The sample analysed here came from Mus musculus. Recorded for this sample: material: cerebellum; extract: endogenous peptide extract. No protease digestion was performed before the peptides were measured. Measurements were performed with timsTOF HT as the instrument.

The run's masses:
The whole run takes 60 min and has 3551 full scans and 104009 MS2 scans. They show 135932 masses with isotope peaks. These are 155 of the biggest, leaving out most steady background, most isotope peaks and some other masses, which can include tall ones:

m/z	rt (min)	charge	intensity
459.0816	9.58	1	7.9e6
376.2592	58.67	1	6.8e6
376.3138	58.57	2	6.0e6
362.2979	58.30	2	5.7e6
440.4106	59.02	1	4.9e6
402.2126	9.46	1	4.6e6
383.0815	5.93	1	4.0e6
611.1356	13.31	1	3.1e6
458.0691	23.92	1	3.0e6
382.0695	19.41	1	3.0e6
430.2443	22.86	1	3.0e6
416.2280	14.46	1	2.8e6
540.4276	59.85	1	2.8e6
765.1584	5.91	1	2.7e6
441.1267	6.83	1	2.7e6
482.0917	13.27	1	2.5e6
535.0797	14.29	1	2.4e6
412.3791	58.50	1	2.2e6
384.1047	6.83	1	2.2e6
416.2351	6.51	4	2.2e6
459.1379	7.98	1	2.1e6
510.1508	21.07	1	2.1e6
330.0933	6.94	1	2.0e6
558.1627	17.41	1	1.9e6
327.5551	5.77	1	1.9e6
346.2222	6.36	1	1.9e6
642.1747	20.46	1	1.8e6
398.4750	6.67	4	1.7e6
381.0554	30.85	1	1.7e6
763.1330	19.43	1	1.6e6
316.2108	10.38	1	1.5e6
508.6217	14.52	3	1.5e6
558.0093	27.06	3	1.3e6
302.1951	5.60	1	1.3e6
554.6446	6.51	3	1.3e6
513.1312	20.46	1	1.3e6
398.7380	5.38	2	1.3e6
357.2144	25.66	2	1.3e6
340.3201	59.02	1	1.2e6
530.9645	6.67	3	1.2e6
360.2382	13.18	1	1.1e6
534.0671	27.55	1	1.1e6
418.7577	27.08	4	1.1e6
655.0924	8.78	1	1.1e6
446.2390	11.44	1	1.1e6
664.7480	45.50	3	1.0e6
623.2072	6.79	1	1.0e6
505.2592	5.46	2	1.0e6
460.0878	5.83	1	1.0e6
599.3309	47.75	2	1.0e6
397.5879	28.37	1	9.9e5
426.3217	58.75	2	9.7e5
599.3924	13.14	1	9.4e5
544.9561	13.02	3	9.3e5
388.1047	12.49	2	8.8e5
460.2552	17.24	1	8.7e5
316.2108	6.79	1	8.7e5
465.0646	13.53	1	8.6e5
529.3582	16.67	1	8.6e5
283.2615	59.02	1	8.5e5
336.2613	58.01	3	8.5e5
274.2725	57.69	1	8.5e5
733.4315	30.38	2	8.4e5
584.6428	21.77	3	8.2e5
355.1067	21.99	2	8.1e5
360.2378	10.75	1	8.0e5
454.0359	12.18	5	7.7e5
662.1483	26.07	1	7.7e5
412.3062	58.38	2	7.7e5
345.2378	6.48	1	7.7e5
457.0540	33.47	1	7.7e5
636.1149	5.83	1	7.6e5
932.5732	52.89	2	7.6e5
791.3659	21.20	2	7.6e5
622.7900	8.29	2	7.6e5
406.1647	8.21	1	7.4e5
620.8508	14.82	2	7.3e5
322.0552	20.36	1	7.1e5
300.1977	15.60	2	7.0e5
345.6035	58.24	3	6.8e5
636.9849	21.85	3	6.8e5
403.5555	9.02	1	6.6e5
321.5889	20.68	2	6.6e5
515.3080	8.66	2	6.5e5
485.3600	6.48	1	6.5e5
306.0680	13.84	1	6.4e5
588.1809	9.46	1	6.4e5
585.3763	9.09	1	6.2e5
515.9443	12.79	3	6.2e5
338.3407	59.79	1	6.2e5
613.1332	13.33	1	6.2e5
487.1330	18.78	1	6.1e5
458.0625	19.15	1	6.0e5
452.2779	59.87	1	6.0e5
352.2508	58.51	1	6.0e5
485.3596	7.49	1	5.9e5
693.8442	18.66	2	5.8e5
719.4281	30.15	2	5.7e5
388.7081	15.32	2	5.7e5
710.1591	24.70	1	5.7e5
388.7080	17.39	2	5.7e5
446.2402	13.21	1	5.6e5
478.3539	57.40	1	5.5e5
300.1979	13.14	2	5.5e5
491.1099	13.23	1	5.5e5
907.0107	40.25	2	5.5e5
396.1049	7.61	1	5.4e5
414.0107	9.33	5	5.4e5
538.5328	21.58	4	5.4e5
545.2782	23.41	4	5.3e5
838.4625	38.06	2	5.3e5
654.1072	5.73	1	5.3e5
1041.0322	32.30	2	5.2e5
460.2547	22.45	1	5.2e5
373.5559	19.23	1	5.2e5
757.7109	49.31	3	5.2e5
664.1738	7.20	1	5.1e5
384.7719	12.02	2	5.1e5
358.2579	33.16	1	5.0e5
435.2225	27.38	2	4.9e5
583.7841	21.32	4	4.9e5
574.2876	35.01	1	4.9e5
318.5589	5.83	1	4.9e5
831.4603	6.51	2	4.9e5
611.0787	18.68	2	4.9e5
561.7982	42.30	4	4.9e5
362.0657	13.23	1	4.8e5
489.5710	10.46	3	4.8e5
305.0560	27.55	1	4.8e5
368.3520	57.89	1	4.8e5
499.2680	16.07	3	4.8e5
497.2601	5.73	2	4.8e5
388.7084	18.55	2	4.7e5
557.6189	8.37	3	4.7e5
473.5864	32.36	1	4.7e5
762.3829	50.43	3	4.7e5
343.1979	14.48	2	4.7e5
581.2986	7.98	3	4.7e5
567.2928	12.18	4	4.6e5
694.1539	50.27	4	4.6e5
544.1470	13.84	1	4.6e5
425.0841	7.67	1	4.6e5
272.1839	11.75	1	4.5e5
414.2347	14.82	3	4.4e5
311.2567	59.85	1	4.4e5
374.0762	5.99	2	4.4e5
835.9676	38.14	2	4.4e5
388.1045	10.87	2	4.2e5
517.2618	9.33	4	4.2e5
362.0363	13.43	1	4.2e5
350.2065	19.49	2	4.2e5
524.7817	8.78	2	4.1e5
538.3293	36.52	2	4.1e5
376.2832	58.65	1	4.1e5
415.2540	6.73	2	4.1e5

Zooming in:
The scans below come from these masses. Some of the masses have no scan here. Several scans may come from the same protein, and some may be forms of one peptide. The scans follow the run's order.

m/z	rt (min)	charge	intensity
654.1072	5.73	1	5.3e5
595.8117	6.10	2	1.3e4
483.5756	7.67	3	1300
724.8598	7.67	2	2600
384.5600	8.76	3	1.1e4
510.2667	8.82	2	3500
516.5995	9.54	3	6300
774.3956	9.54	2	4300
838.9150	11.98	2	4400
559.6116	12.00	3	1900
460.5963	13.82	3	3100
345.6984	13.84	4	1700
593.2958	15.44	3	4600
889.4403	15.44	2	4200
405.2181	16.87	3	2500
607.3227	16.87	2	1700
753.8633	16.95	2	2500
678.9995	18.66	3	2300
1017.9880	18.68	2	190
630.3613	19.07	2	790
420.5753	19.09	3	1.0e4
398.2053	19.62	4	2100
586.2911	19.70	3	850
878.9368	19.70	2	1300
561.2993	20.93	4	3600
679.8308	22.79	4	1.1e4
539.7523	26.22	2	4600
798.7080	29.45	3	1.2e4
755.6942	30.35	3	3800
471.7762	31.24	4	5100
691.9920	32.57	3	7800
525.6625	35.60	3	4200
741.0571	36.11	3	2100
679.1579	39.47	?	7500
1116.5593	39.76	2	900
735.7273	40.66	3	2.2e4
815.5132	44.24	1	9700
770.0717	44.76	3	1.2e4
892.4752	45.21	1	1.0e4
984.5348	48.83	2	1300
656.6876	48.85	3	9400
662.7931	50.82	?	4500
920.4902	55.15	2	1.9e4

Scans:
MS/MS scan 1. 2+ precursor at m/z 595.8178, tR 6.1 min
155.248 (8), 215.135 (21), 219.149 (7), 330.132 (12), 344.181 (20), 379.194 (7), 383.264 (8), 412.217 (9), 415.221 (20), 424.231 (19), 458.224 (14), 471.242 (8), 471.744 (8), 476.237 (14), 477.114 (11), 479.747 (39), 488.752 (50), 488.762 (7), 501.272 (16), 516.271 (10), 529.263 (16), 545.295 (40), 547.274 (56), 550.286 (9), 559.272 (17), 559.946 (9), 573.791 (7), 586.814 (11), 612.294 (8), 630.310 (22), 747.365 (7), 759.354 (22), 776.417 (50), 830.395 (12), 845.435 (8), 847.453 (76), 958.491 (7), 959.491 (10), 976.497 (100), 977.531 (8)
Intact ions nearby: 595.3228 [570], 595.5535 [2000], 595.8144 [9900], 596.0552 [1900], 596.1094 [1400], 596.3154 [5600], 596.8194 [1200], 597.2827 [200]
Ions assigned: {"330.132": "int. AEE", "344.181": "b3", "415.221": "b4", "424.231": "y8++", "458.224": "y4-H2O", "476.237": "y4", "479.747": "y9-H2O++", "488.752": "y9++", "516.271": "b5", "529.263": "y5-H2O", "545.295": "y10++", "547.274": "y5", "586.814": "p-H2O++", "776.417": "y7", "847.453": "y8", "958.491": "y9-H2O", "976.497": "y9"}
Proposed peptide: TIEATKAEEAK
Match probability: 99%
Source protein: Neurofilament light polypeptide (Nefl, P08551)

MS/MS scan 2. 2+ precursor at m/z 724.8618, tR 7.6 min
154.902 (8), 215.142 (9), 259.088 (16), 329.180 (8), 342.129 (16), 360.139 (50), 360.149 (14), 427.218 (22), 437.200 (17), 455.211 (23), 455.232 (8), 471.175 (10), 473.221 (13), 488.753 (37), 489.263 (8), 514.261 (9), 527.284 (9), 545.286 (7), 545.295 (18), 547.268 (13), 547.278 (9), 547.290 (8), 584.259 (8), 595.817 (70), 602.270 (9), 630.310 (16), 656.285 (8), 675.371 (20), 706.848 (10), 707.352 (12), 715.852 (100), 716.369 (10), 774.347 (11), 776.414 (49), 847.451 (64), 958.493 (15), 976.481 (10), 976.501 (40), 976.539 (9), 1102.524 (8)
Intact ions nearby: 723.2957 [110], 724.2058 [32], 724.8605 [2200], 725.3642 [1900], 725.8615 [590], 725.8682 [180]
Compared with scan 1, this peptide measures about 258.09 Da heavier. Shared peaks include scan 1's y5, y7, y8, y9, y9++ and y10++. Moved by the same mass: scan 1's b3 to 602.270 (b5 here), b5 to 774.347 (b7 here).
Ions assigned: {"259.088": "b2", "329.180": "y3-H2O", "342.129": "b3-H2O", "360.139": "b3", "455.211": "b4-H2O", "473.221": "b4", "488.753": "y9++", "545.295": "y10++", "547.268": "y5", "584.259": "b5-H2O", "595.817": "y11++", "602.270": "b5", "675.371": "y6", "715.852": "p-H2O++", "774.347": "b7", "776.414": "y7", "847.451": "y8", "958.493": "y9-H2O", "976.501": "y9", "1102.524": "b10"}
Proposed peptide: EETIEATKAEEAK
Match probability: 99%
Source protein: Neurofilament light polypeptide (Nefl, P08551)

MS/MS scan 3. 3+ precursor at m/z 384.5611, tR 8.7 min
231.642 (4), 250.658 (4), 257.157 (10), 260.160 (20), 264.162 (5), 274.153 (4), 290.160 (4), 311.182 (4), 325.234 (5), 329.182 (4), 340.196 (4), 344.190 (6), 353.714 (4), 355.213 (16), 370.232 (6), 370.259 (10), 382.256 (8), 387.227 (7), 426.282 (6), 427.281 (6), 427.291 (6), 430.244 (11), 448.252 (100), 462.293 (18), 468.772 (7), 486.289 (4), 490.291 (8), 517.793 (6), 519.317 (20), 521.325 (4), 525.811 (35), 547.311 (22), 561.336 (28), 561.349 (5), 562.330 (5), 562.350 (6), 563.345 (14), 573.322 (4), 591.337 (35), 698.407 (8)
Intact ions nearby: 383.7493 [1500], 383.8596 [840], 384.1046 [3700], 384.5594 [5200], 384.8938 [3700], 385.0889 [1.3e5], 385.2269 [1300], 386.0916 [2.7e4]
Ions assigned: {"257.157": "y2-NH3", "344.190": "y3-NH3", "355.213": "b3", "387.227": "b7-H2O++", "430.244": "y4-H2O", "448.252": "y4", "468.772": "y8-NH3++", "490.291": "int. PRVH", "525.811": "y9++", "561.336": "y5", "563.345": "a5", "573.322": "b5-H2O", "591.337": "b5", "698.407": "y6"}
Proposed peptide: TPRVHISSVR
Match probability: 99%
Source protein: Neurofilament light polypeptide (Nefl, P08551)

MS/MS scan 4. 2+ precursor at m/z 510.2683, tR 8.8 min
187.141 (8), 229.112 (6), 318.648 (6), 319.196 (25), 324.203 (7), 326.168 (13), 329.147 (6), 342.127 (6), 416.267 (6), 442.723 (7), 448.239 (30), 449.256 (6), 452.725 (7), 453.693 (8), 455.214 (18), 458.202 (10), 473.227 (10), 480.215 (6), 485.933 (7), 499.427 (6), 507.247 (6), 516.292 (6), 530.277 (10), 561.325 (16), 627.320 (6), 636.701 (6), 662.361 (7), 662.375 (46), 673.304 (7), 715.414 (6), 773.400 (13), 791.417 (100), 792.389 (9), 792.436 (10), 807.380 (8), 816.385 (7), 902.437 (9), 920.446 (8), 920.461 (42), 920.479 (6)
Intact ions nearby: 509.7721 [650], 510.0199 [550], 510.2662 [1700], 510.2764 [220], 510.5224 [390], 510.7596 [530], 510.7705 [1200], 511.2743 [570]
Ions assigned: {"319.196": "y3", "448.239": "y4", "473.227": "int. EETI", "561.325": "y5", "662.375": "y6", "773.400": "y7-H2O", "791.417": "y7", "902.437": "y8-H2O", "920.461": "y8"}
Proposed peptide: VEETIEATK
Match probability: 99%
Source protein: Neurofilament light polypeptide (Nefl, P08551)

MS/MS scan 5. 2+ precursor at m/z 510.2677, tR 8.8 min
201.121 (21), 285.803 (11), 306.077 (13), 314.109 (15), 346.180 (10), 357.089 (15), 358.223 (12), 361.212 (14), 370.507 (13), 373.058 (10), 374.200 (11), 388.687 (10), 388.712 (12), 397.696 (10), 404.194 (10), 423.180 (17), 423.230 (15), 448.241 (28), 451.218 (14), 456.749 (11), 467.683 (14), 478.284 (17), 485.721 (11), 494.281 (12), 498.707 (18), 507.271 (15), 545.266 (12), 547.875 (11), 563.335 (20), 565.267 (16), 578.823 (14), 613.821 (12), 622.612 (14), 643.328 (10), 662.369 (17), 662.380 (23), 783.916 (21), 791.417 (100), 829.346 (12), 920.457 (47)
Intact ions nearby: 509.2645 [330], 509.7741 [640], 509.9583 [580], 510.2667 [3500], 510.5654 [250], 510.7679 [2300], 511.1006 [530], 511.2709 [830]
The same precursor as scan 4 and at about the same time. The peaks in common include that scan's y4, y6, y7 and y8.
Ions assigned: {"201.121": "a2", "448.241": "y4", "662.369": "y6", "791.417": "y7", "920.457": "y8"}
Proposed peptide: VEETIEATK
Match probability: 99%
Source protein: Neurofilament light polypeptide (Nefl, P08551)

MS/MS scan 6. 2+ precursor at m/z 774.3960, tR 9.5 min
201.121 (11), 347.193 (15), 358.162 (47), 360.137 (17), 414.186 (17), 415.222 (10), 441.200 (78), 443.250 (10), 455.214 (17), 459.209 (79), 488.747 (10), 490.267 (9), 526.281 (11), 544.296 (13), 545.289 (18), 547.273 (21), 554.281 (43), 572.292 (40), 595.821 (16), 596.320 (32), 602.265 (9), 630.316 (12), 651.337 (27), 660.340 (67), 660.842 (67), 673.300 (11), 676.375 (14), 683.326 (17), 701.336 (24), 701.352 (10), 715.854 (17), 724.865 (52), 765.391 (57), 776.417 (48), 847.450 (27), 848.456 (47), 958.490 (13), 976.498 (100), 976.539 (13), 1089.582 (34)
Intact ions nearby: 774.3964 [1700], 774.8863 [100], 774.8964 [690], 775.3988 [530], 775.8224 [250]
Against scan 2, this peptide measures about 99.07 Da heavier. The peaks in common include that scan's y5, y7, y8, y9, y9++, y10++ and y11++. Shifted by that mass: that scan's b2 to 358.162 (b3 here), b3 to 459.209 (b4 here), b4 to 572.292 (b5 here), b5 to 701.336 (b6 here).
Ions assigned: {"201.121": "a2", "347.193": "y3", "358.162": "b3", "415.222": "y8-H2O++", "441.200": "b4-H2O", "459.209": "b4", "488.747": "y9++", "544.296": "a5", "545.289": "y10++", "547.273": "y5", "554.281": "b5-H2O", "572.292": "b5", "595.821": "y11++", "651.337": "y12-H2O++", "660.340": "y12++", "660.842": "y12++ isotope", "683.326": "b6-H2O", "701.336": "b6", "715.854": "y13-H2O++", "724.865": "y13++", "765.391": "p-H2O++", "776.417": "y7", "847.450": "y8", "958.490": "y9-H2O", "976.498": "y9", "1089.582": "y10"}
Proposed peptide: VEETIEATKAEEAK
Match probability: 99%
Source protein: Neurofilament light polypeptide (Nefl, P08551)

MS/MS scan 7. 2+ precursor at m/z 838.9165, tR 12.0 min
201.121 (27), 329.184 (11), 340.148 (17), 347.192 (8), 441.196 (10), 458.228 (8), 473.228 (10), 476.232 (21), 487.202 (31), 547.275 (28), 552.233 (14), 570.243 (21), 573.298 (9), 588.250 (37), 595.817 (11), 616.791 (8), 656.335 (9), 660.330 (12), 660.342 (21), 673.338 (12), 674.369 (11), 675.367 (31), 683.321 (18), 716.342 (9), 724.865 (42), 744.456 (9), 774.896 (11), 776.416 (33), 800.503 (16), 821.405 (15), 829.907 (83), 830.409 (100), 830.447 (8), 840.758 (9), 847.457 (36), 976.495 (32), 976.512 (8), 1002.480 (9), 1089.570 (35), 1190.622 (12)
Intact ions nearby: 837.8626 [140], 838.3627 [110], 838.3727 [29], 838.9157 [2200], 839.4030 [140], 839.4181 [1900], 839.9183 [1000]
Against scan 6, this peptide measures about 129.04 Da heavier. Recurring here: that scan's y5, y7, y8, y9, y10, y11++, y12++ and y13++. Shifted by that mass: scan 6's b3 to 487.202 (b4 here), b4 to 588.250 (b5 here).
Ions assigned: {"201.121": "a2", "329.184": "y3-H2O", "340.148": "b3-H2O", "347.192": "y3", "458.228": "y4-H2O", "476.232": "y4", "487.202": "b4", "547.275": "y5", "570.243": "b5-H2O", "588.250": "b5", "595.817": "y11++", "660.342": "y12++", "675.367": "y6", "683.321": "b6-H2O", "716.342": "y13-NH3++", "724.865": "y13++", "776.416": "y7", "829.907": "p-H2O++", "830.409": "p-NH3++", "847.457": "y8", "976.495": "y9", "1002.480": "b9", "1089.570": "y10", "1190.622": "y11"}
Proposed peptide: EVEETIEATKAEEAK
Match probability: 99%
Source protein: Neurofilament light polypeptide (Nefl, P08551)

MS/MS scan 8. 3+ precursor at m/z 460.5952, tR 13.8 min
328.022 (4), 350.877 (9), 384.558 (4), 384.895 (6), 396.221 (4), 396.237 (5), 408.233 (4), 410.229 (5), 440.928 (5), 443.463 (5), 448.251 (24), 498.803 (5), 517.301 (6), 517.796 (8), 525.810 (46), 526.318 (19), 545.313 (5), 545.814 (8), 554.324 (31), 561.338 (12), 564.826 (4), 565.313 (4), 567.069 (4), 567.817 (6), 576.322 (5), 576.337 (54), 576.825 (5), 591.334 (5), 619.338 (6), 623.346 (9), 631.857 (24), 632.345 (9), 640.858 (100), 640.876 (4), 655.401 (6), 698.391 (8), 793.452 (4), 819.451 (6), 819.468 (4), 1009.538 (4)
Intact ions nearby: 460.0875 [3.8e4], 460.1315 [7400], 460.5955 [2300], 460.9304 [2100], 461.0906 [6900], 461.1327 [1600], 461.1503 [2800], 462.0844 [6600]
Against scan 3, the neutral mass is about 228.10 Da heavier. Shared peaks include that scan's y4, y5, y6 and y9++. Moved by the same mass: scan 3's b5 to 819.451 (b7 here).
Ions assigned: {"350.877": "y9+++", "384.558": "y10+++", "384.895": "y10+++ isotope", "410.229": "b7++", "448.251": "y4", "517.301": "y9-NH3++", "525.810": "y9++", "561.338": "y5", "565.313": "b5-H2O", "567.817": "y10-NH3++", "576.337": "y10++", "631.857": "y11-H2O++", "632.345": "y11-NH3++", "640.858": "y11++", "698.391": "y6", "819.451": "b7"}
Proposed peptide: VETPRVHISSVR
Match probability: 99%
Source protein: Neurofilament light polypeptide (Nefl, P08551)

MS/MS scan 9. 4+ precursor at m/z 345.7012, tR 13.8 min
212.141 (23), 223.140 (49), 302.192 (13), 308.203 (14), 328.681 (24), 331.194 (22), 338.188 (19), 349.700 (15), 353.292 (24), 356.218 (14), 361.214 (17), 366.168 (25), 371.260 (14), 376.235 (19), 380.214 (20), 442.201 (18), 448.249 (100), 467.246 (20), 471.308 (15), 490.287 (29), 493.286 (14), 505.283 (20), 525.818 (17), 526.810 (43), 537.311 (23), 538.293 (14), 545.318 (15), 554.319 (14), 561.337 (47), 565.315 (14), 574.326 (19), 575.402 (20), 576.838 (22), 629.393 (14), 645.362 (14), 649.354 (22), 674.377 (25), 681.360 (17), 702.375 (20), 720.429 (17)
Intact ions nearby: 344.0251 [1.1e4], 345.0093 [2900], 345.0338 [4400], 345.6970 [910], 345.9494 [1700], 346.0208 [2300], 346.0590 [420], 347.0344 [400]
Same neutral mass as scan 8, in a different charge state and at about the same time. Recurring here: that scan's y4, y5 and y9++.
Ions assigned: {"349.700": "y6++", "361.214": "y3", "448.249": "y4", "490.287": "int. PRVH", "525.818": "y9++", "561.337": "y5", "565.315": "b5-H2O", "681.360": "y6-NH3"}
Proposed peptide: VETPRVHISSVR
Match probability: 90%
Source protein: Neurofilament light polypeptide (Nefl, P08551)

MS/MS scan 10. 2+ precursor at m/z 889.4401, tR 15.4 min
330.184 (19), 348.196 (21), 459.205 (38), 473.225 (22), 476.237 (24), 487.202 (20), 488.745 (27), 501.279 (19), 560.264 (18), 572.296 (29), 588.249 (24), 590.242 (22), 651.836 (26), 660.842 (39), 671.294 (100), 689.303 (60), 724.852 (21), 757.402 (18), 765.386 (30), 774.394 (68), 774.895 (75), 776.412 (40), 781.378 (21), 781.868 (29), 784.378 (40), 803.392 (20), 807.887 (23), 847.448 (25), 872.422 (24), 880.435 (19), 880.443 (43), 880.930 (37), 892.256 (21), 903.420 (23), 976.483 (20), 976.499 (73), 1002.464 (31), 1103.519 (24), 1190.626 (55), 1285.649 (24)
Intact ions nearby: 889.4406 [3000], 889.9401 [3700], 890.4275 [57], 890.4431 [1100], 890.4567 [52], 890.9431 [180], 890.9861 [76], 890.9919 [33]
Relative to scan 7, this peptide measures about 101.05 Da heavier. Recurring here: scan 7's y4, y7, y8, y9, y11 and y13++. Shifted by that mass: that scan's b4 to 588.249 (b5 here), b5 to 689.303 (b6 here), b9 to 1103.519 (b10 here).
Ions assigned: {"459.205": "b4", "473.225": "int. EETI", "476.237": "y4", "487.202": "int. EVEE", "488.745": "y9++", "588.249": "b5", "651.836": "b12++", "671.294": "b6-H2O", "689.303": "b6", "724.852": "y13++", "765.386": "y14-H2O++", "774.394": "y14++", "774.895": "y14++ isotope", "776.412": "y7", "784.378": "b7-H2O", "807.887": "b15-NH3++", "847.448": "y8", "880.435": "p-H2O++", "880.930": "p-NH3++", "976.499": "y9", "1002.464": "b9", "1103.519": "b10", "1190.626": "y11"}
Proposed peptide: TEVEETIEATKAEEAK
Match probability: 99%
Source protein: Neurofilament light polypeptide (Nefl, P08551)

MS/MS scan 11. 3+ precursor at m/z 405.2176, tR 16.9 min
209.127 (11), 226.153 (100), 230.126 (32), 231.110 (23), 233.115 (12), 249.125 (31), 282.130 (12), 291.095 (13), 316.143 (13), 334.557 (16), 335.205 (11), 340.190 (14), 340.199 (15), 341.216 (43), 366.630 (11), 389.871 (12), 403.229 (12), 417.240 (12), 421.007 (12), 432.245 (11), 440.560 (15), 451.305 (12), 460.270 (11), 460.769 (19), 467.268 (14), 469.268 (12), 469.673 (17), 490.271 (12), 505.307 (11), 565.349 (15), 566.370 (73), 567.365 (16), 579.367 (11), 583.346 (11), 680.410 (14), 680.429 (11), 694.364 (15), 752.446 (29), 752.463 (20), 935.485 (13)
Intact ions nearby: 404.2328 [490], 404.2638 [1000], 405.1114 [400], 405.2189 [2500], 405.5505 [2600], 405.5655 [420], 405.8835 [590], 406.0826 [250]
Ions assigned: {"226.153": "y2-H2O", "249.125": "a2", "340.199": "int. NPK", "341.216": "y3", "451.305": "y4-H2O", "469.268": "y8++", "566.370": "y5", "680.410": "y6"}
Proposed peptide: EFWANPKPKP
Match probability: 90%
Source protein: HIG1 domain family member 1A, mitochondrial (Higd1a, Q9JLR9)

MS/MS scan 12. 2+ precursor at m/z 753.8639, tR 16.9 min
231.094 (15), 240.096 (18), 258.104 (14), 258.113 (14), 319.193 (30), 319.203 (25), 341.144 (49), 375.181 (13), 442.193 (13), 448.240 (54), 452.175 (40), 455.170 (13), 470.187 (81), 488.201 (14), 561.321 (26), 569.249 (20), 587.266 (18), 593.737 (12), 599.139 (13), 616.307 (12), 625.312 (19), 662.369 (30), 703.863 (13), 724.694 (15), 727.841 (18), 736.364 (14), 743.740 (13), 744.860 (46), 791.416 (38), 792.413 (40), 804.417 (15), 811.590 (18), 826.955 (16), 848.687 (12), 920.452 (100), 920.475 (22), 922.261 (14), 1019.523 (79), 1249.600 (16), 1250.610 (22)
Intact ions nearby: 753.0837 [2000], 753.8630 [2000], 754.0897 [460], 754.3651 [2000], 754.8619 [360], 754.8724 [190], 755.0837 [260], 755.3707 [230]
Compared with scan 4, the neutral mass is about 487.19 Da heavier. Shared peaks include that scan's y3, y4, y5, y6, y7 and y8.
Ions assigned: {"240.096": "b2-H2O", "258.113": "b2", "319.193": "y3", "341.144": "b3-H2O", "448.240": "y4", "470.187": "b4-H2O", "488.201": "b4", "561.321": "y5", "569.249": "b5-H2O", "587.266": "b5", "616.307": "y11-H2O++", "625.312": "y11++", "662.369": "y6", "744.860": "p-H2O++", "791.416": "y7", "920.452": "y8", "1019.523": "y9", "1249.600": "y11", "1250.610": "y11 isotope"}
Proposed peptide: EQTEVEETIEATK
Match probability: 99%
Source protein: Neurofilament light polypeptide (Nefl, P08551)

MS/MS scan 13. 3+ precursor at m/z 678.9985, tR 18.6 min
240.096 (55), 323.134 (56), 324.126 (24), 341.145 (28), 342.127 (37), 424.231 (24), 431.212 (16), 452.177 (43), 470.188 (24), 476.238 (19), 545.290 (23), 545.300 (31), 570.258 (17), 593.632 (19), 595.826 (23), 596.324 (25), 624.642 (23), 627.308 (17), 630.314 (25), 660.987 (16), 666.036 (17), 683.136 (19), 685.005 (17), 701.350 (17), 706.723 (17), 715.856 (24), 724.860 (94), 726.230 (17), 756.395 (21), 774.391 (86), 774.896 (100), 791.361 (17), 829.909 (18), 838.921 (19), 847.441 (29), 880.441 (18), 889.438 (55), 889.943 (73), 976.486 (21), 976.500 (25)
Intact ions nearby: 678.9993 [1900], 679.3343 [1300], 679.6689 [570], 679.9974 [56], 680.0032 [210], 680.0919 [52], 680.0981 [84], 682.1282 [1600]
Relative to scan 10, the neutral mass is about 257.11 Da heavier. Shared peaks include that scan's y4, y8, y9, y13++ and y14++.
Ions assigned: {"240.096": "b2-H2O", "341.145": "b3-H2O", "342.127": "b3-NH3", "424.231": "y8++", "470.188": "b4-H2O", "476.238": "y4", "545.290": "y10++", "595.826": "y11++", "596.324": "y11++ isotope", "715.856": "y13-H2O++", "724.860": "y13++", "774.391": "y14++", "774.896": "y14++ isotope", "829.909": "y15-H2O++", "838.921": "y15++", "847.441": "y8", "880.441": "y16-H2O++", "889.438": "y16++", "889.943": "y16++ isotope", "976.500": "y9"}
Proposed peptide: EQTEVEETIEATKAEEAK
Match probability: 99%
Source protein: Neurofilament light polypeptide (Nefl, P08551)

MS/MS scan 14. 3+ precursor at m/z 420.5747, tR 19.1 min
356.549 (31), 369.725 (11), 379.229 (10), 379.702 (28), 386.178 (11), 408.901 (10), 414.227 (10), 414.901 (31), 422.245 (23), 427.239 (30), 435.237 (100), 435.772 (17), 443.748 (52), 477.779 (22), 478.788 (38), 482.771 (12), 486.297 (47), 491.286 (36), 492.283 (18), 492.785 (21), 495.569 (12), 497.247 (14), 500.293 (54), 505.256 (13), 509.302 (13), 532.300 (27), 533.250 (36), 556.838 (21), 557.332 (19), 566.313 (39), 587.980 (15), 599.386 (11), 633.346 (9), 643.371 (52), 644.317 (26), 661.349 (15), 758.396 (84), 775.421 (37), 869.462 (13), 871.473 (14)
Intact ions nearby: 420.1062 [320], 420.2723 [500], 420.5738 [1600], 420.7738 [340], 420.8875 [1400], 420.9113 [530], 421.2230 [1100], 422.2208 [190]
Ions assigned: {"379.702": "b6++", "386.178": "int. DNR", "414.901": "p-NH3+++", "435.237": "b7-NH3++", "443.748": "b7++", "491.286": "b8-H2O++", "497.247": "b4-NH3", "500.293": "b8++", "533.250": "int. DNRF", "556.838": "b9++", "566.313": "y9++", "599.386": "y5", "633.346": "a5", "644.317": "b5-NH3", "661.349": "b5", "758.396": "b6", "869.462": "b7-NH3"}
Proposed peptide: KDNRFPKILE
Match probability: 99%
Source protein: Creatine kinase U-type, mitochondrial (Ckmt1, P30275)

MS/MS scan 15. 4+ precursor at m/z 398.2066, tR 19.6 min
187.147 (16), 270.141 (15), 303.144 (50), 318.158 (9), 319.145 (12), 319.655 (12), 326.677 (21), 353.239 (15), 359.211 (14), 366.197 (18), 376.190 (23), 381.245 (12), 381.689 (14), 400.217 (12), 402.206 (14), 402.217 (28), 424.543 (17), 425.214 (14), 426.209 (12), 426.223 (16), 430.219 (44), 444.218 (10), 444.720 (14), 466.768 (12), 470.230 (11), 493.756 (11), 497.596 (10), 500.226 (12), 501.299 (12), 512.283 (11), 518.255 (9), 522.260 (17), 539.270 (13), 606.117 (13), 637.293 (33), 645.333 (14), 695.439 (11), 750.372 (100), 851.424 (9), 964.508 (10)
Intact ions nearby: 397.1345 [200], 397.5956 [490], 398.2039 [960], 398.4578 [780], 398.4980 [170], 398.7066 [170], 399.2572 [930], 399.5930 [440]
Ions assigned: {"270.141": "y4++", "303.144": "y2", "326.677": "y5++", "402.217": "y3", "430.219": "y10+++", "500.226": "int. RPMD", "522.260": "int. HRPM", "539.270": "y4"}
Proposed peptide: STLHRPMDLHVFH
Match probability: 90%
Source protein: Prolow-density lipoprotein receptor-related protein 1 (Lrp1, Q91ZX7)

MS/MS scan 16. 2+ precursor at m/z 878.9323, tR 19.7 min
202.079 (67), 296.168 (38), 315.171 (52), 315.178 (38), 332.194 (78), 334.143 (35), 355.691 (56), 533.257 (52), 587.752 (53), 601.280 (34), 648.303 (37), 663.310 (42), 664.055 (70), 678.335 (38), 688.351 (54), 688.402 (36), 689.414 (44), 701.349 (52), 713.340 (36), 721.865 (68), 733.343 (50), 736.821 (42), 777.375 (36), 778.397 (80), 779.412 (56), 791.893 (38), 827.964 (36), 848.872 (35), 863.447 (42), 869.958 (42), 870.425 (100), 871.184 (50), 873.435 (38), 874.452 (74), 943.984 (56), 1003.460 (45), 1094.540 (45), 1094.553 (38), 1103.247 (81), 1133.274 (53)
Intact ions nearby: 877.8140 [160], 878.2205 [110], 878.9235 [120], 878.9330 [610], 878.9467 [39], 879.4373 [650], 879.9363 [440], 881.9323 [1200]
Ions assigned: {"202.079": "b2", "315.171": "b3", "332.194": "y3", "663.310": "b6", "678.335": "y11++", "688.402": "y6", "713.340": "b12++", "721.865": "y12++", "777.375": "b13++", "778.397": "y13++", "870.425": "p-NH3++", "1094.553": "y9"}
Proposed peptide: SNLSNFNYERSLQGK
Match probability: 99%
Source protein: Apoptosis inhibitor 5 (Api5, O35841)

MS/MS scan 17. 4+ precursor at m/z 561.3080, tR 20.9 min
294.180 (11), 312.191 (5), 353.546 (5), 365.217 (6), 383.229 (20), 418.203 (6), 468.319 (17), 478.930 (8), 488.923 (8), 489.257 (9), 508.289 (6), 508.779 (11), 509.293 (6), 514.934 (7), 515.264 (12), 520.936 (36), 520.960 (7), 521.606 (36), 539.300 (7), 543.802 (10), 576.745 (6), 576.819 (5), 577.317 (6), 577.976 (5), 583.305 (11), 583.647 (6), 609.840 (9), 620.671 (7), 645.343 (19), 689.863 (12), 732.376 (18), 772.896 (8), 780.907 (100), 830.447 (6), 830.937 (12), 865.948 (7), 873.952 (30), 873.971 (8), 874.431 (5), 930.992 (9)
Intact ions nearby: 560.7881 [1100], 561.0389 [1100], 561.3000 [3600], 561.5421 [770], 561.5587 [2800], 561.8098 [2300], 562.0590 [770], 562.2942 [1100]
Ions assigned: {"294.180": "int. PLT-H2O", "312.191": "int. PLT", "365.217": "b4-H2O", "383.229": "b4", "418.203": "y3", "508.289": "y8++", "520.936": "y13+++", "576.819": "y9++", "577.317": "y9++ isotope", "620.671": "y16+++", "645.343": "y10++", "732.376": "y12++", "780.907": "y13++", "830.447": "y14++", "873.952": "y15++"}
Proposed peptide: APLTLSVPSSHHQSLLRDRQ
Match probability: 90%
Source protein: Dyslexia-associated protein KIAA0319-like protein (Kiaa0319l, Q8K135)

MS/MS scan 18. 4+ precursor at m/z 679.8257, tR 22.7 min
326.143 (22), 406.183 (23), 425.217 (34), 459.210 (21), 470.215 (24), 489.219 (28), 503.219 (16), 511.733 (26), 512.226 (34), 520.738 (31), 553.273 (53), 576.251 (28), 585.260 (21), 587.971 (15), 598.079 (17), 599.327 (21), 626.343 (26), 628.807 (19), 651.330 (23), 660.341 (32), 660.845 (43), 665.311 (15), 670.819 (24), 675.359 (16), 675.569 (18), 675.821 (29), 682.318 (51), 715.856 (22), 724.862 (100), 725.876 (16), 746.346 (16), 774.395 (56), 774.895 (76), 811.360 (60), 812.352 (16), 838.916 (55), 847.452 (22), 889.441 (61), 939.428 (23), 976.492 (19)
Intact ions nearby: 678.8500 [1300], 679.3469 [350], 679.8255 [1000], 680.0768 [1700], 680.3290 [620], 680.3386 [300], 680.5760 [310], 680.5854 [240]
Against scan 13, this peptide measures about 681.30 Da heavier. Shared peaks include scan 13's y8, y9, y13++, y14++, y15++ and y16++.
Ions assigned: {"326.143": "b3", "406.183": "b7++", "425.217": "b4", "459.210": "y4-NH3", "470.215": "b8++", "511.733": "b9-H2O++", "512.226": "b9-NH3++", "520.738": "b9++", "553.273": "b5", "576.251": "b10-H2O++", "585.260": "b10++", "651.330": "y12-H2O++", "660.341": "y12++", "660.845": "y12++ isotope", "675.569": "p-NH3++++", "675.821": "p-NH3++++ isotope", "682.318": "b6", "715.856": "y13-H2O++", "724.862": "y13++", "774.395": "y14++", "774.895": "y14++ isotope", "811.360": "b7", "838.916": "y15++", "847.452": "y8", "889.441": "y16++", "939.428": "b8", "976.492": "y9"}
Proposed peptide: TSHVQEEQTEVEETIEATKAEEAK
Match probability: 99%
Source protein: Neurofilament light polypeptide (Nefl, P08551)

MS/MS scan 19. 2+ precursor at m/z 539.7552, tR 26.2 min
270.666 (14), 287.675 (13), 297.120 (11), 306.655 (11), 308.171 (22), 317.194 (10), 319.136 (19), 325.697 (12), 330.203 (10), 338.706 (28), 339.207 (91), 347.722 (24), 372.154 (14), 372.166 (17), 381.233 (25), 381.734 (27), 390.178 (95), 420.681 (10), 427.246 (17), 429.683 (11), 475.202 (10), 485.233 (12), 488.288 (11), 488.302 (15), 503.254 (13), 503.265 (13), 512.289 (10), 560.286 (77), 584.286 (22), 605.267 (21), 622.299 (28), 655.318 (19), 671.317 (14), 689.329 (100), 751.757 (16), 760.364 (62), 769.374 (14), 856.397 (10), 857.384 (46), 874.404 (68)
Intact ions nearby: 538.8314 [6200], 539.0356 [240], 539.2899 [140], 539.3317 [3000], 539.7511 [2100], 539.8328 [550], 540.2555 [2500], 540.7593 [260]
Ions assigned: {"308.171": "int. GIH", "319.136": "b3", "372.154": "int. NAEG", "372.166": "b4-H2O", "390.178": "b4", "503.265": "y4", "560.286": "y5", "671.317": "b7-H2O", "689.329": "b7", "760.364": "y7", "856.397": "y8-H2O", "857.384": "y8-NH3", "874.404": "y8"}
Proposed peptide: GFNAEGIHFS
Match probability: 99%
Source protein: Dimethyladenosine transferase (Dimt1, Q9D0D4)

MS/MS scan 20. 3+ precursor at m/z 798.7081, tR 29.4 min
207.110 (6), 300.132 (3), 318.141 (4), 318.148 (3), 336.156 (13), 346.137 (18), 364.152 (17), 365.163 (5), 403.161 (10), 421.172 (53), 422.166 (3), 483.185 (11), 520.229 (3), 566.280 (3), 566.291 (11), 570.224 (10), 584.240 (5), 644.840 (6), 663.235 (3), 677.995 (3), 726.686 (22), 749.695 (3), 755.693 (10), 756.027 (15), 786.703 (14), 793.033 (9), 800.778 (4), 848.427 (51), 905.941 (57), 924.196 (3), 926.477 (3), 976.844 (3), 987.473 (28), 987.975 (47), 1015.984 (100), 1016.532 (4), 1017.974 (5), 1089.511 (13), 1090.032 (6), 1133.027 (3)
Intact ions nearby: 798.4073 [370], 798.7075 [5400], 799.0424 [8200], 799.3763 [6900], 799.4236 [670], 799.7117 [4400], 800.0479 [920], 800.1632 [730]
Ions assigned: {"336.156": "a3", "346.137": "b3-H2O", "364.152": "b3", "403.161": "b4-H2O", "421.172": "b4", "483.185": "int. FGYD", "566.291": "y4", "584.240": "b5", "644.840": "y10++", "726.686": "y17+++", "755.693": "y18+++", "756.027": "y18+++ isotope", "793.033": "p-NH3+++", "848.427": "y13++", "905.941": "y14++", "987.473": "y15++", "987.975": "y15++ isotope", "1015.984": "y16++", "1089.511": "y17++", "1133.027": "y18++"}
Proposed peptide: [Acetyl]-SSFGYDPYFSTSYKRRYVE
Match probability: 90%
Source protein: Neurofilament light polypeptide (Nefl, P08551)

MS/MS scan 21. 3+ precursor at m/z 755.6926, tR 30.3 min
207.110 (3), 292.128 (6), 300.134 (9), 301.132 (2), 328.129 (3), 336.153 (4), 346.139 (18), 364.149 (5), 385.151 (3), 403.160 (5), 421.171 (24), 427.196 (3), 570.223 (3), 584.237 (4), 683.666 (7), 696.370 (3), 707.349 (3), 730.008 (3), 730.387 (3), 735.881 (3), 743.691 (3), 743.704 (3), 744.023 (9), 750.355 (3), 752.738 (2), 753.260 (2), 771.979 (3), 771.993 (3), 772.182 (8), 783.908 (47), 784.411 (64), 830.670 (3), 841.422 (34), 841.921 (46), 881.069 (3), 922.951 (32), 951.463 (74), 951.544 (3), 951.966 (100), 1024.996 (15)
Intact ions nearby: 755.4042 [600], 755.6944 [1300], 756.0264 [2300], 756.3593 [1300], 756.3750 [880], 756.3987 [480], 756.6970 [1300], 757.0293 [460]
Compared with scan 20, the neutral mass is about 129.05 Da lighter. Recurring here: that scan's b3, b4 and b5. Shifted by that mass, divided by the ion's charge: scan 20's y13++ to 783.908 (y12++ here), y14++ to 841.422 (y13++ here), y15++ to 922.951 (y14++ here), y16++ to 951.463 (y15++ here), y17++ to 1024.996 (y16++ here).
Ions assigned: {"292.128": "int. SFG", "336.153": "a3", "346.139": "b3-H2O", "364.149": "b3", "403.160": "b4-H2O", "421.171": "b4", "584.237": "b5", "683.666": "y16+++", "783.908": "y12++", "784.411": "y12++ isotope", "841.422": "y13++", "841.921": "y13++ isotope", "922.951": "y14++", "951.463": "y15++", "951.966": "y15++ isotope", "1024.996": "y16++"}
Proposed peptide: [Acetyl]-SSFGYDPYFSTSYKRRYV
Match probability: 90%
Source protein: Neurofilament light polypeptide (Nefl, P08551)

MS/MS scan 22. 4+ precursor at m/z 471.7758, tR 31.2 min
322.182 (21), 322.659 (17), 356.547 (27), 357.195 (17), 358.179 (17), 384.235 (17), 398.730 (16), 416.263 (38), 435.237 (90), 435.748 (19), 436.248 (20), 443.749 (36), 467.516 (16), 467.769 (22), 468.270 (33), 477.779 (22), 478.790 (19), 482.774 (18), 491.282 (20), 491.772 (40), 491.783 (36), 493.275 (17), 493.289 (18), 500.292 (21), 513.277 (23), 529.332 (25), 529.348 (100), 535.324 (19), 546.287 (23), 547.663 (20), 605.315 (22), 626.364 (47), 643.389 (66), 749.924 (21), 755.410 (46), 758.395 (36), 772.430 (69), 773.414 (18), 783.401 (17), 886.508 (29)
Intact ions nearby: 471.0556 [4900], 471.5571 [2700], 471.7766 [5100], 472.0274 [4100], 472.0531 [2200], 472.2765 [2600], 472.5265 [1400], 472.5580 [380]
Relative to scan 14, this peptide measures about 624.37 Da heavier. Shared peaks include scan 14's b6, b7++ and b8++.
Ions assigned: {"322.659": "b5-NH3++", "384.235": "int. NLR", "416.263": "y3", "435.237": "b7-NH3++", "443.749": "b7++", "467.516": "p-NH3++++", "467.769": "p-NH3++++ isotope", "491.282": "b8-H2O++", "491.772": "b8-NH3++", "500.292": "b8++", "513.277": "int. ENLR", "529.348": "y4", "547.663": "y13+++", "626.364": "y5-NH3", "643.389": "y5", "755.410": "y6-NH3", "758.395": "b6", "772.430": "y6"}
Proposed peptide: KDNRFPKILENLRLQ
Match probability: 99%
Source protein: Creatine kinase U-type, mitochondrial (Ckmt1, P30275)

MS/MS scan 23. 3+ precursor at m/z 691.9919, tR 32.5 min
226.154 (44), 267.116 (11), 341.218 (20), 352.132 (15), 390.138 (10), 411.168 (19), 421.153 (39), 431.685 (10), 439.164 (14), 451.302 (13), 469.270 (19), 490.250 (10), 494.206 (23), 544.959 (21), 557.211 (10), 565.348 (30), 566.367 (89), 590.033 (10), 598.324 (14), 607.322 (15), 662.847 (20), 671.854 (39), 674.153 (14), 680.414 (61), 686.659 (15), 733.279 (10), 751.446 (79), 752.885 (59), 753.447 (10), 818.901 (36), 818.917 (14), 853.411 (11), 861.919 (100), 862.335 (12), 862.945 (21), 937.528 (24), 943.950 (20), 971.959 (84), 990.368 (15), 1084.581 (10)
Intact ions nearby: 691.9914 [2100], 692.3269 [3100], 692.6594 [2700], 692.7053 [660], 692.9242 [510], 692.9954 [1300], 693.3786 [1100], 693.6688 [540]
Against scan 11, this peptide measures about 860.32 Da heavier. Recurring here: scan 11's y3, y5, y6 and y8++.
Ions assigned: {"226.154": "y2-H2O", "341.218": "y3", "352.132": "b3", "411.168": "a4", "421.153": "b4-H2O", "439.164": "b4", "451.302": "y4-H2O", "469.270": "y8++", "566.367": "y5", "598.324": "y10-H2O++", "607.322": "y10++", "662.847": "y11-NH3++", "680.414": "y6", "751.446": "y7", "752.885": "y12++", "853.411": "y14-NH3++", "861.919": "y14++", "937.528": "y8", "971.959": "y16++", "990.368": "b8", "1084.581": "y9"}
Proposed peptide: MGYSMYQEFWANPKPKP
Match probability: 99%
Source protein: HIG1 domain family member 1A, mitochondrial (Higd1a, Q9JLR9)

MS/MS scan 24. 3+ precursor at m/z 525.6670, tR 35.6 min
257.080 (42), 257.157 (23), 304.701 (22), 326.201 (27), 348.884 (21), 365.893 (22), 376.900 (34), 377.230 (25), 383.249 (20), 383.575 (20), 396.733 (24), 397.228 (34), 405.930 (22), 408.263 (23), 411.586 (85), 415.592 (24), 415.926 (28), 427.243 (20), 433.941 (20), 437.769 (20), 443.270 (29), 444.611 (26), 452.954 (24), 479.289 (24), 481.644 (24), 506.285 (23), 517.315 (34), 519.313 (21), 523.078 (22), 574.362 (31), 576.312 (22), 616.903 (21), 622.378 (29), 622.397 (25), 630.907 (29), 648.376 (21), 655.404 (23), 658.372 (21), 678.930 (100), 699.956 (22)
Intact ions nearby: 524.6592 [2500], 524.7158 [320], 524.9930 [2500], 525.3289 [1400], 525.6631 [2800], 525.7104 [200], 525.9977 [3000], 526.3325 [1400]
Ions assigned: {"396.733": "b8++", "517.315": "b10++", "574.362": "y11++", "622.378": "b12++", "678.930": "b13++", "699.956": "y13-H2O++"}
Proposed peptide: TGLRAGVHIKLPLLS
Match probability: 90%
Source protein: Creatine kinase U-type, mitochondrial (Ckmt1, P30275)

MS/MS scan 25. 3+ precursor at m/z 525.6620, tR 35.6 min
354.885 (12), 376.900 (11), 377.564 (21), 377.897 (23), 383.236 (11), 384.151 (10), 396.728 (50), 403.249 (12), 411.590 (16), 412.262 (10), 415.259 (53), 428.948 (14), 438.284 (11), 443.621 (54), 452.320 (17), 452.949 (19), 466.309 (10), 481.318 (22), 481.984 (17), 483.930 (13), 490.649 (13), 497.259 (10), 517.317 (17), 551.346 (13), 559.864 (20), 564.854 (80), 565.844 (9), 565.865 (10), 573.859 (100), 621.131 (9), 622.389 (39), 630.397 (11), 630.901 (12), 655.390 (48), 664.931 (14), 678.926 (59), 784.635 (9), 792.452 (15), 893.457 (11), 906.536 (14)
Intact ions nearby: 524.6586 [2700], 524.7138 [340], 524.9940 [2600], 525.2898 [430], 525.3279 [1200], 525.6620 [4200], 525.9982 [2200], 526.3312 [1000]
Same precursor as scan 24 and at about the same time. Recurring here: that scan's b8++, b10++, b12++ and b13++.
Ions assigned: {"396.728": "b8++", "452.320": "int. IKLP", "517.317": "b10++", "564.854": "b11-H2O++", "565.844": "y11-NH3++", "573.859": "b11++", "622.389": "b12++", "655.390": "b7", "678.926": "b13++", "792.452": "b8"}
Proposed peptide: TGLRAGVHIKLPLLS
Match probability: 90%
Source protein: Creatine kinase U-type, mitochondrial (Ckmt1, P30275)

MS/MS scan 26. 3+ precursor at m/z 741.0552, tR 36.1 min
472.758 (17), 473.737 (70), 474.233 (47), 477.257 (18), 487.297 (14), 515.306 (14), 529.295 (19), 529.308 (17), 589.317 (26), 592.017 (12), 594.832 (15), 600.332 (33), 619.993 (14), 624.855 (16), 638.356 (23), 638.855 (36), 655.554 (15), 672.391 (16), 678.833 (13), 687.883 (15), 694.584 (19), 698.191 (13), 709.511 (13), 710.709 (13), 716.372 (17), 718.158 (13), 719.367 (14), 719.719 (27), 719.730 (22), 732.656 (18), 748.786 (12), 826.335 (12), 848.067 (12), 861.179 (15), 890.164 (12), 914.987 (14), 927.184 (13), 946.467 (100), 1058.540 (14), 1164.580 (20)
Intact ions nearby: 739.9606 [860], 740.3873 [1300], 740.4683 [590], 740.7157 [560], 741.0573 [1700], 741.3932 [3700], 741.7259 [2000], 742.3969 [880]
Ions assigned: {"472.758": "b9++", "473.737": "y8++", "529.295": "b10++", "600.332": "b6", "638.356": "b12++", "638.855": "b12++ isotope", "719.719": "p-CH4SO+++", "946.467": "y8", "1164.580": "y10"}
Proposed peptide: [Acetyl]-SAKSAISKEIFAPLDERM[Oxidation]LG
Match probability: 60%
Source protein: Syntaxin-binding protein 6 (Stxbp6, Q8R3T5), if the peptide is right

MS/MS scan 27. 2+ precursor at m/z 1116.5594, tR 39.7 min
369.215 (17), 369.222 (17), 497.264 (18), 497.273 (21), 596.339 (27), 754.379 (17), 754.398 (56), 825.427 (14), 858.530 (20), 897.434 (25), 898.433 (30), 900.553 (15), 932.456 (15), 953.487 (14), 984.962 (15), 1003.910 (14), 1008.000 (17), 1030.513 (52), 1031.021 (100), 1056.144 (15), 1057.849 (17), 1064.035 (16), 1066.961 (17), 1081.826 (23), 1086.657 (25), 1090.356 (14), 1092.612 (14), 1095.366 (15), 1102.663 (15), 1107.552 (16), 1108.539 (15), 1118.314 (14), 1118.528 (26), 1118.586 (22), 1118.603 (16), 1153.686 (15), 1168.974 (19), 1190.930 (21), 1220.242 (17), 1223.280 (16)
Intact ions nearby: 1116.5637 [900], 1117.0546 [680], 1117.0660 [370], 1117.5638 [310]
Ions assigned: {"369.215": "b4", "497.273": "b5", "596.339": "b6", "754.398": "y7", "825.427": "y8", "897.434": "b9", "932.456": "y17++", "953.487": "y9", "1030.513": "y19++", "1031.021": "y19++ isotope", "1064.035": "b20++", "1107.552": "p-H2O++"}
Proposed peptide: ATPVQVDGEPWVQAPGHMIIS
Match probability: 90%
Source protein: Diacylglycerol kinase theta (Dgkq, Q6P5E8)

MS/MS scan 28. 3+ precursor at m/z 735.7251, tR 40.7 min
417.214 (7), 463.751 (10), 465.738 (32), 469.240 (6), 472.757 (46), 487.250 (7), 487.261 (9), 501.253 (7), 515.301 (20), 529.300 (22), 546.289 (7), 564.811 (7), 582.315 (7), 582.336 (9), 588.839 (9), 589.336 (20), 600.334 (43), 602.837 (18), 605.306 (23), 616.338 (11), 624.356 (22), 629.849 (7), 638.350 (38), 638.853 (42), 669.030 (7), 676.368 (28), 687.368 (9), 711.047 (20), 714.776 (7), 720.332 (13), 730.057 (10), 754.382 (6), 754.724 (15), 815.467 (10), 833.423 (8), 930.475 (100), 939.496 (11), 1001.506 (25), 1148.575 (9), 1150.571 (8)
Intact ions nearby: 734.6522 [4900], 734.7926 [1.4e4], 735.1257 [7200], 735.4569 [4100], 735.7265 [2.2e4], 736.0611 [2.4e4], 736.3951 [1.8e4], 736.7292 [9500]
Ions assigned: {"417.214": "y7++", "463.751": "b9-H2O++", "465.738": "y8++", "469.240": "b5-H2O", "472.757": "b9++", "487.250": "b5", "501.253": "y9++", "529.300": "b10++", "582.315": "b6-H2O", "600.334": "b6", "602.837": "b11++", "605.306": "y5", "638.350": "b12++", "638.853": "b12++ isotope", "669.030": "y18+++", "687.368": "b7", "720.332": "y6", "730.057": "p-NH3+++", "815.467": "b8", "833.423": "y7", "930.475": "y8", "1001.506": "y9", "1148.575": "y10"}
Proposed peptide: [Acetyl]-SAKSAISKEIFAPLDERMLG
Match probability: 99%
Source protein: Syntaxin-binding protein 6 (Stxbp6, Q8R3T5)

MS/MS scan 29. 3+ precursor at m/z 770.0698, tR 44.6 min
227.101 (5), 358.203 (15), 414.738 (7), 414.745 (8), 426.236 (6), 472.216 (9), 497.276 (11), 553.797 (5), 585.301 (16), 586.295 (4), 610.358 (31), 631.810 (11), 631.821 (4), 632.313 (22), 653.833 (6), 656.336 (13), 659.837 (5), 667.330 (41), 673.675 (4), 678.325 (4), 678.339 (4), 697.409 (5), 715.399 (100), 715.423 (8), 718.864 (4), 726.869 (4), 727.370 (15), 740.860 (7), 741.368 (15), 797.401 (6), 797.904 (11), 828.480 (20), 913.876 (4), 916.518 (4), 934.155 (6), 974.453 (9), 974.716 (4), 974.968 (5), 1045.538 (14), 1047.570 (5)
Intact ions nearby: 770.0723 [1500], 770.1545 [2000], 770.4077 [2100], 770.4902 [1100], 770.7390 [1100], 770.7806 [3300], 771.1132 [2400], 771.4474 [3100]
Ions assigned: {"227.101": "int. PE", "358.203": "y7++", "414.745": "y8++", "426.236": "int. PEAK", "472.216": "b4", "585.301": "b5", "610.358": "int. PEAKAI", "631.810": "b10++", "656.336": "b6", "667.330": "b11++", "715.399": "y7", "740.860": "b12++", "797.401": "b13++", "797.904": "b13++ isotope", "828.480": "y8", "1045.538": "b18++"}
Proposed peptide: SQQQLAKYWEAFLPEAKAIS
Match probability: 90%
Source protein: Sorting nexin-1 (Snx1, Q9WV80)

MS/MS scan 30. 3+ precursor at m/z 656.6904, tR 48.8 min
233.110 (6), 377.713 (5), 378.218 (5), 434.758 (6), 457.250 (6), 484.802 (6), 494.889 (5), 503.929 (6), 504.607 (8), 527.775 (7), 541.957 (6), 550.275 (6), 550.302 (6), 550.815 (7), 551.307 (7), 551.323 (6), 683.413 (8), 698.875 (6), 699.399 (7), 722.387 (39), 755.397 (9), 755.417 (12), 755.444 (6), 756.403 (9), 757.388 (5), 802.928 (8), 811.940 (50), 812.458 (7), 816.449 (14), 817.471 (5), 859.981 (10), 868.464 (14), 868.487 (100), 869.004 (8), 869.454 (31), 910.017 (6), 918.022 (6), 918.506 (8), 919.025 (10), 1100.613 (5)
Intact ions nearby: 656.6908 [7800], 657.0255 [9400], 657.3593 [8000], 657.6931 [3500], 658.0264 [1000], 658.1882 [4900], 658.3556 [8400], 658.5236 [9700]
Ions assigned: {"233.110": "y2", "457.250": "int. VSRN", "550.302": "y10++", "722.387": "b6", "755.397": "b13++", "802.928": "b14-H2O++", "811.940": "b14++", "816.449": "y7", "859.981": "b15-NH3++", "868.487": "b15++", "869.454": "b7", "918.022": "b16++"}
Proposed peptide: KGFFELFPSVSRNLLVD
Match probability: 90%
Source protein: Aspartyl aminopeptidase (Dnpep, Q9Z2W0)

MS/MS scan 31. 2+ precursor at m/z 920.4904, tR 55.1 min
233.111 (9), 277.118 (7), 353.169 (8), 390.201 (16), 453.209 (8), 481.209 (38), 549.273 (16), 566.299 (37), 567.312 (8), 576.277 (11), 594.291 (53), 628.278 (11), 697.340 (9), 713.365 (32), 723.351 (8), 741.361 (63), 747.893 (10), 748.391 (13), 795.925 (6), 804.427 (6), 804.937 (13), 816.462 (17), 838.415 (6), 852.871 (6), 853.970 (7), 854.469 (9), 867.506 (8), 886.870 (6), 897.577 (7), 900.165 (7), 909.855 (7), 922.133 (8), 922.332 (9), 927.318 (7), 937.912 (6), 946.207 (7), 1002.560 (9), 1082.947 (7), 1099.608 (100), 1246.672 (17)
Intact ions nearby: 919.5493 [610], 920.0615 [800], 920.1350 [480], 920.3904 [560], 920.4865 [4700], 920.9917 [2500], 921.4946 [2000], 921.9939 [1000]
Compared with scan 30, the neutral mass is about 128.08 Da lighter. Recurring here: scan 30's y2 and y7. Shifted by that mass, divided by the ion's charge: that scan's b6 to 594.291 (b5 here), b7 to 741.361 (b6 here), b14++ to 747.893 (b13++ here), b15++ to 804.427 (b14++ here), b16++ to 853.970 (b15++ here).
Ions assigned: {"233.111": "y2", "277.118": "int. FE", "390.201": "int. FEL", "481.209": "b4", "566.299": "a5", "576.277": "b5-H2O", "594.291": "b5", "713.365": "a6", "723.351": "b6-H2O", "741.361": "b6", "747.893": "b13++", "748.391": "b13++ isotope", "795.925": "b14-NH3++", "804.427": "b14++", "816.462": "y7", "838.415": "b7", "853.970": "b15++", "854.469": "b15++ isotope", "1002.560": "y9", "1099.608": "y10", "1246.672": "y11"}
Proposed peptide: GFFELFPSVSRNLLVD
Match probability: 99%
Source protein: Aspartyl aminopeptidase (Dnpep, Q9Z2W0)

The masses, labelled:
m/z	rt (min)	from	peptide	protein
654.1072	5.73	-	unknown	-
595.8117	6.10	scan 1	TIEATKAEEAK	Nefl
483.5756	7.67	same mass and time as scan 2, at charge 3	EETIEATKAEEAK	Nefl
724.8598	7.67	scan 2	EETIEATKAEEAK	Nefl
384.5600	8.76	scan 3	TPRVHISSVR	Nefl
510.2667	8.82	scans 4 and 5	VEETIEATK	Nefl
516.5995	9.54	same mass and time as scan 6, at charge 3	VEETIEATKAEEAK	Nefl
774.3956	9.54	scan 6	VEETIEATKAEEAK	Nefl
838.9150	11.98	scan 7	EVEETIEATKAEEAK	Nefl
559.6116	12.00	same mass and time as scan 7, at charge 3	EVEETIEATKAEEAK	Nefl
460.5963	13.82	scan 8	VETPRVHISSVR	Nefl
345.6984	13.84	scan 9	VETPRVHISSVR	Nefl
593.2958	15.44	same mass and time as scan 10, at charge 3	TEVEETIEATKAEEAK	Nefl
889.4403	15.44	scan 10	TEVEETIEATKAEEAK	Nefl
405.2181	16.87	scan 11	EFWANPKPKP	Higd1a
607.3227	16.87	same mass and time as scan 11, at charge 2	EFWANPKPKP	Higd1a
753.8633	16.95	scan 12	EQTEVEETIEATK	Nefl
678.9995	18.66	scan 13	EQTEVEETIEATKAEEAK	Nefl
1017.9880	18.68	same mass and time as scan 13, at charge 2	EQTEVEETIEATKAEEAK	Nefl
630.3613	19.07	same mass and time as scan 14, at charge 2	KDNRFPKILE	Ckmt1
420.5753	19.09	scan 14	KDNRFPKILE	Ckmt1
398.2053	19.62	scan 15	STLHRPMDLHVFH	Lrp1
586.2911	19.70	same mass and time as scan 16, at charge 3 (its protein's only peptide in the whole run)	SNLSNFNYERSLQGK	Api5 (rests on one peptide)
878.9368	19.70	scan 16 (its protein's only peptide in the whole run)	SNLSNFNYERSLQGK	Api5 (rests on one peptide)
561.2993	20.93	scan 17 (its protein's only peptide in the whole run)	APLTLSVPSSHHQSLLRDRQ	Kiaa0319l (rests on one peptide)
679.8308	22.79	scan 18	TSHVQEEQTEVEETIEATKAEEAK	Nefl
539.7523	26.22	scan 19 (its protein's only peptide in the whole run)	GFNAEGIHFS	Dimt1 (rests on one peptide)
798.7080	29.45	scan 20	[Acetyl]-SSFGYDPYFSTSYKRRYVE	Nefl
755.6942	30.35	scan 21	[Acetyl]-SSFGYDPYFSTSYKRRYV	Nefl
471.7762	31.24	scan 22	KDNRFPKILENLRLQ	Ckmt1
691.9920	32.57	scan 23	MGYSMYQEFWANPKPKP	Higd1a
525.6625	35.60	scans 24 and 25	TGLRAGVHIKLPLLS	Ckmt1
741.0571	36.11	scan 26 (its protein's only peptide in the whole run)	[Acetyl]-SAKSAISKEIFAPLDERM[Oxidation]LG (uncertain)	Stxbp6, if the peptide is right (rests on one peptide)
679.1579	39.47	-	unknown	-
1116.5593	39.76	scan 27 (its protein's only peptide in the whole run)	ATPVQVDGEPWVQAPGHMIIS	Dgkq (rests on one peptide)
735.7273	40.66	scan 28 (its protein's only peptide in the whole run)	[Acetyl]-SAKSAISKEIFAPLDERMLG	Stxbp6 (rests on one peptide)
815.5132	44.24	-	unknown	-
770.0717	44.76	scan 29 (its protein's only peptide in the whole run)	SQQQLAKYWEAFLPEAKAIS	Snx1 (rests on one peptide)
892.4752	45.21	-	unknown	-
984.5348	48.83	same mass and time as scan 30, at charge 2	KGFFELFPSVSRNLLVD	Dnpep
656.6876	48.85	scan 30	KGFFELFPSVSRNLLVD	Dnpep
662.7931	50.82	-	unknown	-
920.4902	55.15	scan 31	GFFELFPSVSRNLLVD	Dnpep

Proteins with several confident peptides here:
- Scans 1, 2, 3, 4, 5, 6, 7, 8, 9, 10, 12, 13, 18, 20 and 21: 13 peptides of Neurofilament light polypeptide (Nefl, P08551). These scans cover residues 2-30 and 445-468 of its 543 residues.
- Scans 11 and 23: 2 peptides of HIG1 domain family member 1A, mitochondrial (Higd1a, Q9JLR9). These scans cover residues 79-95 of its 95 residues.
- Scans 14, 22, 24 and 25: 3 peptides of Creatine kinase U-type, mitochondrial (Ckmt1, P30275). These scans cover residues 323-352 of its 418 residues.
- Scans 30 and 31: 2 peptides of Aspartyl aminopeptidase (Dnpep, Q9Z2W0). These scans cover residues 457-473 of its 473 residues.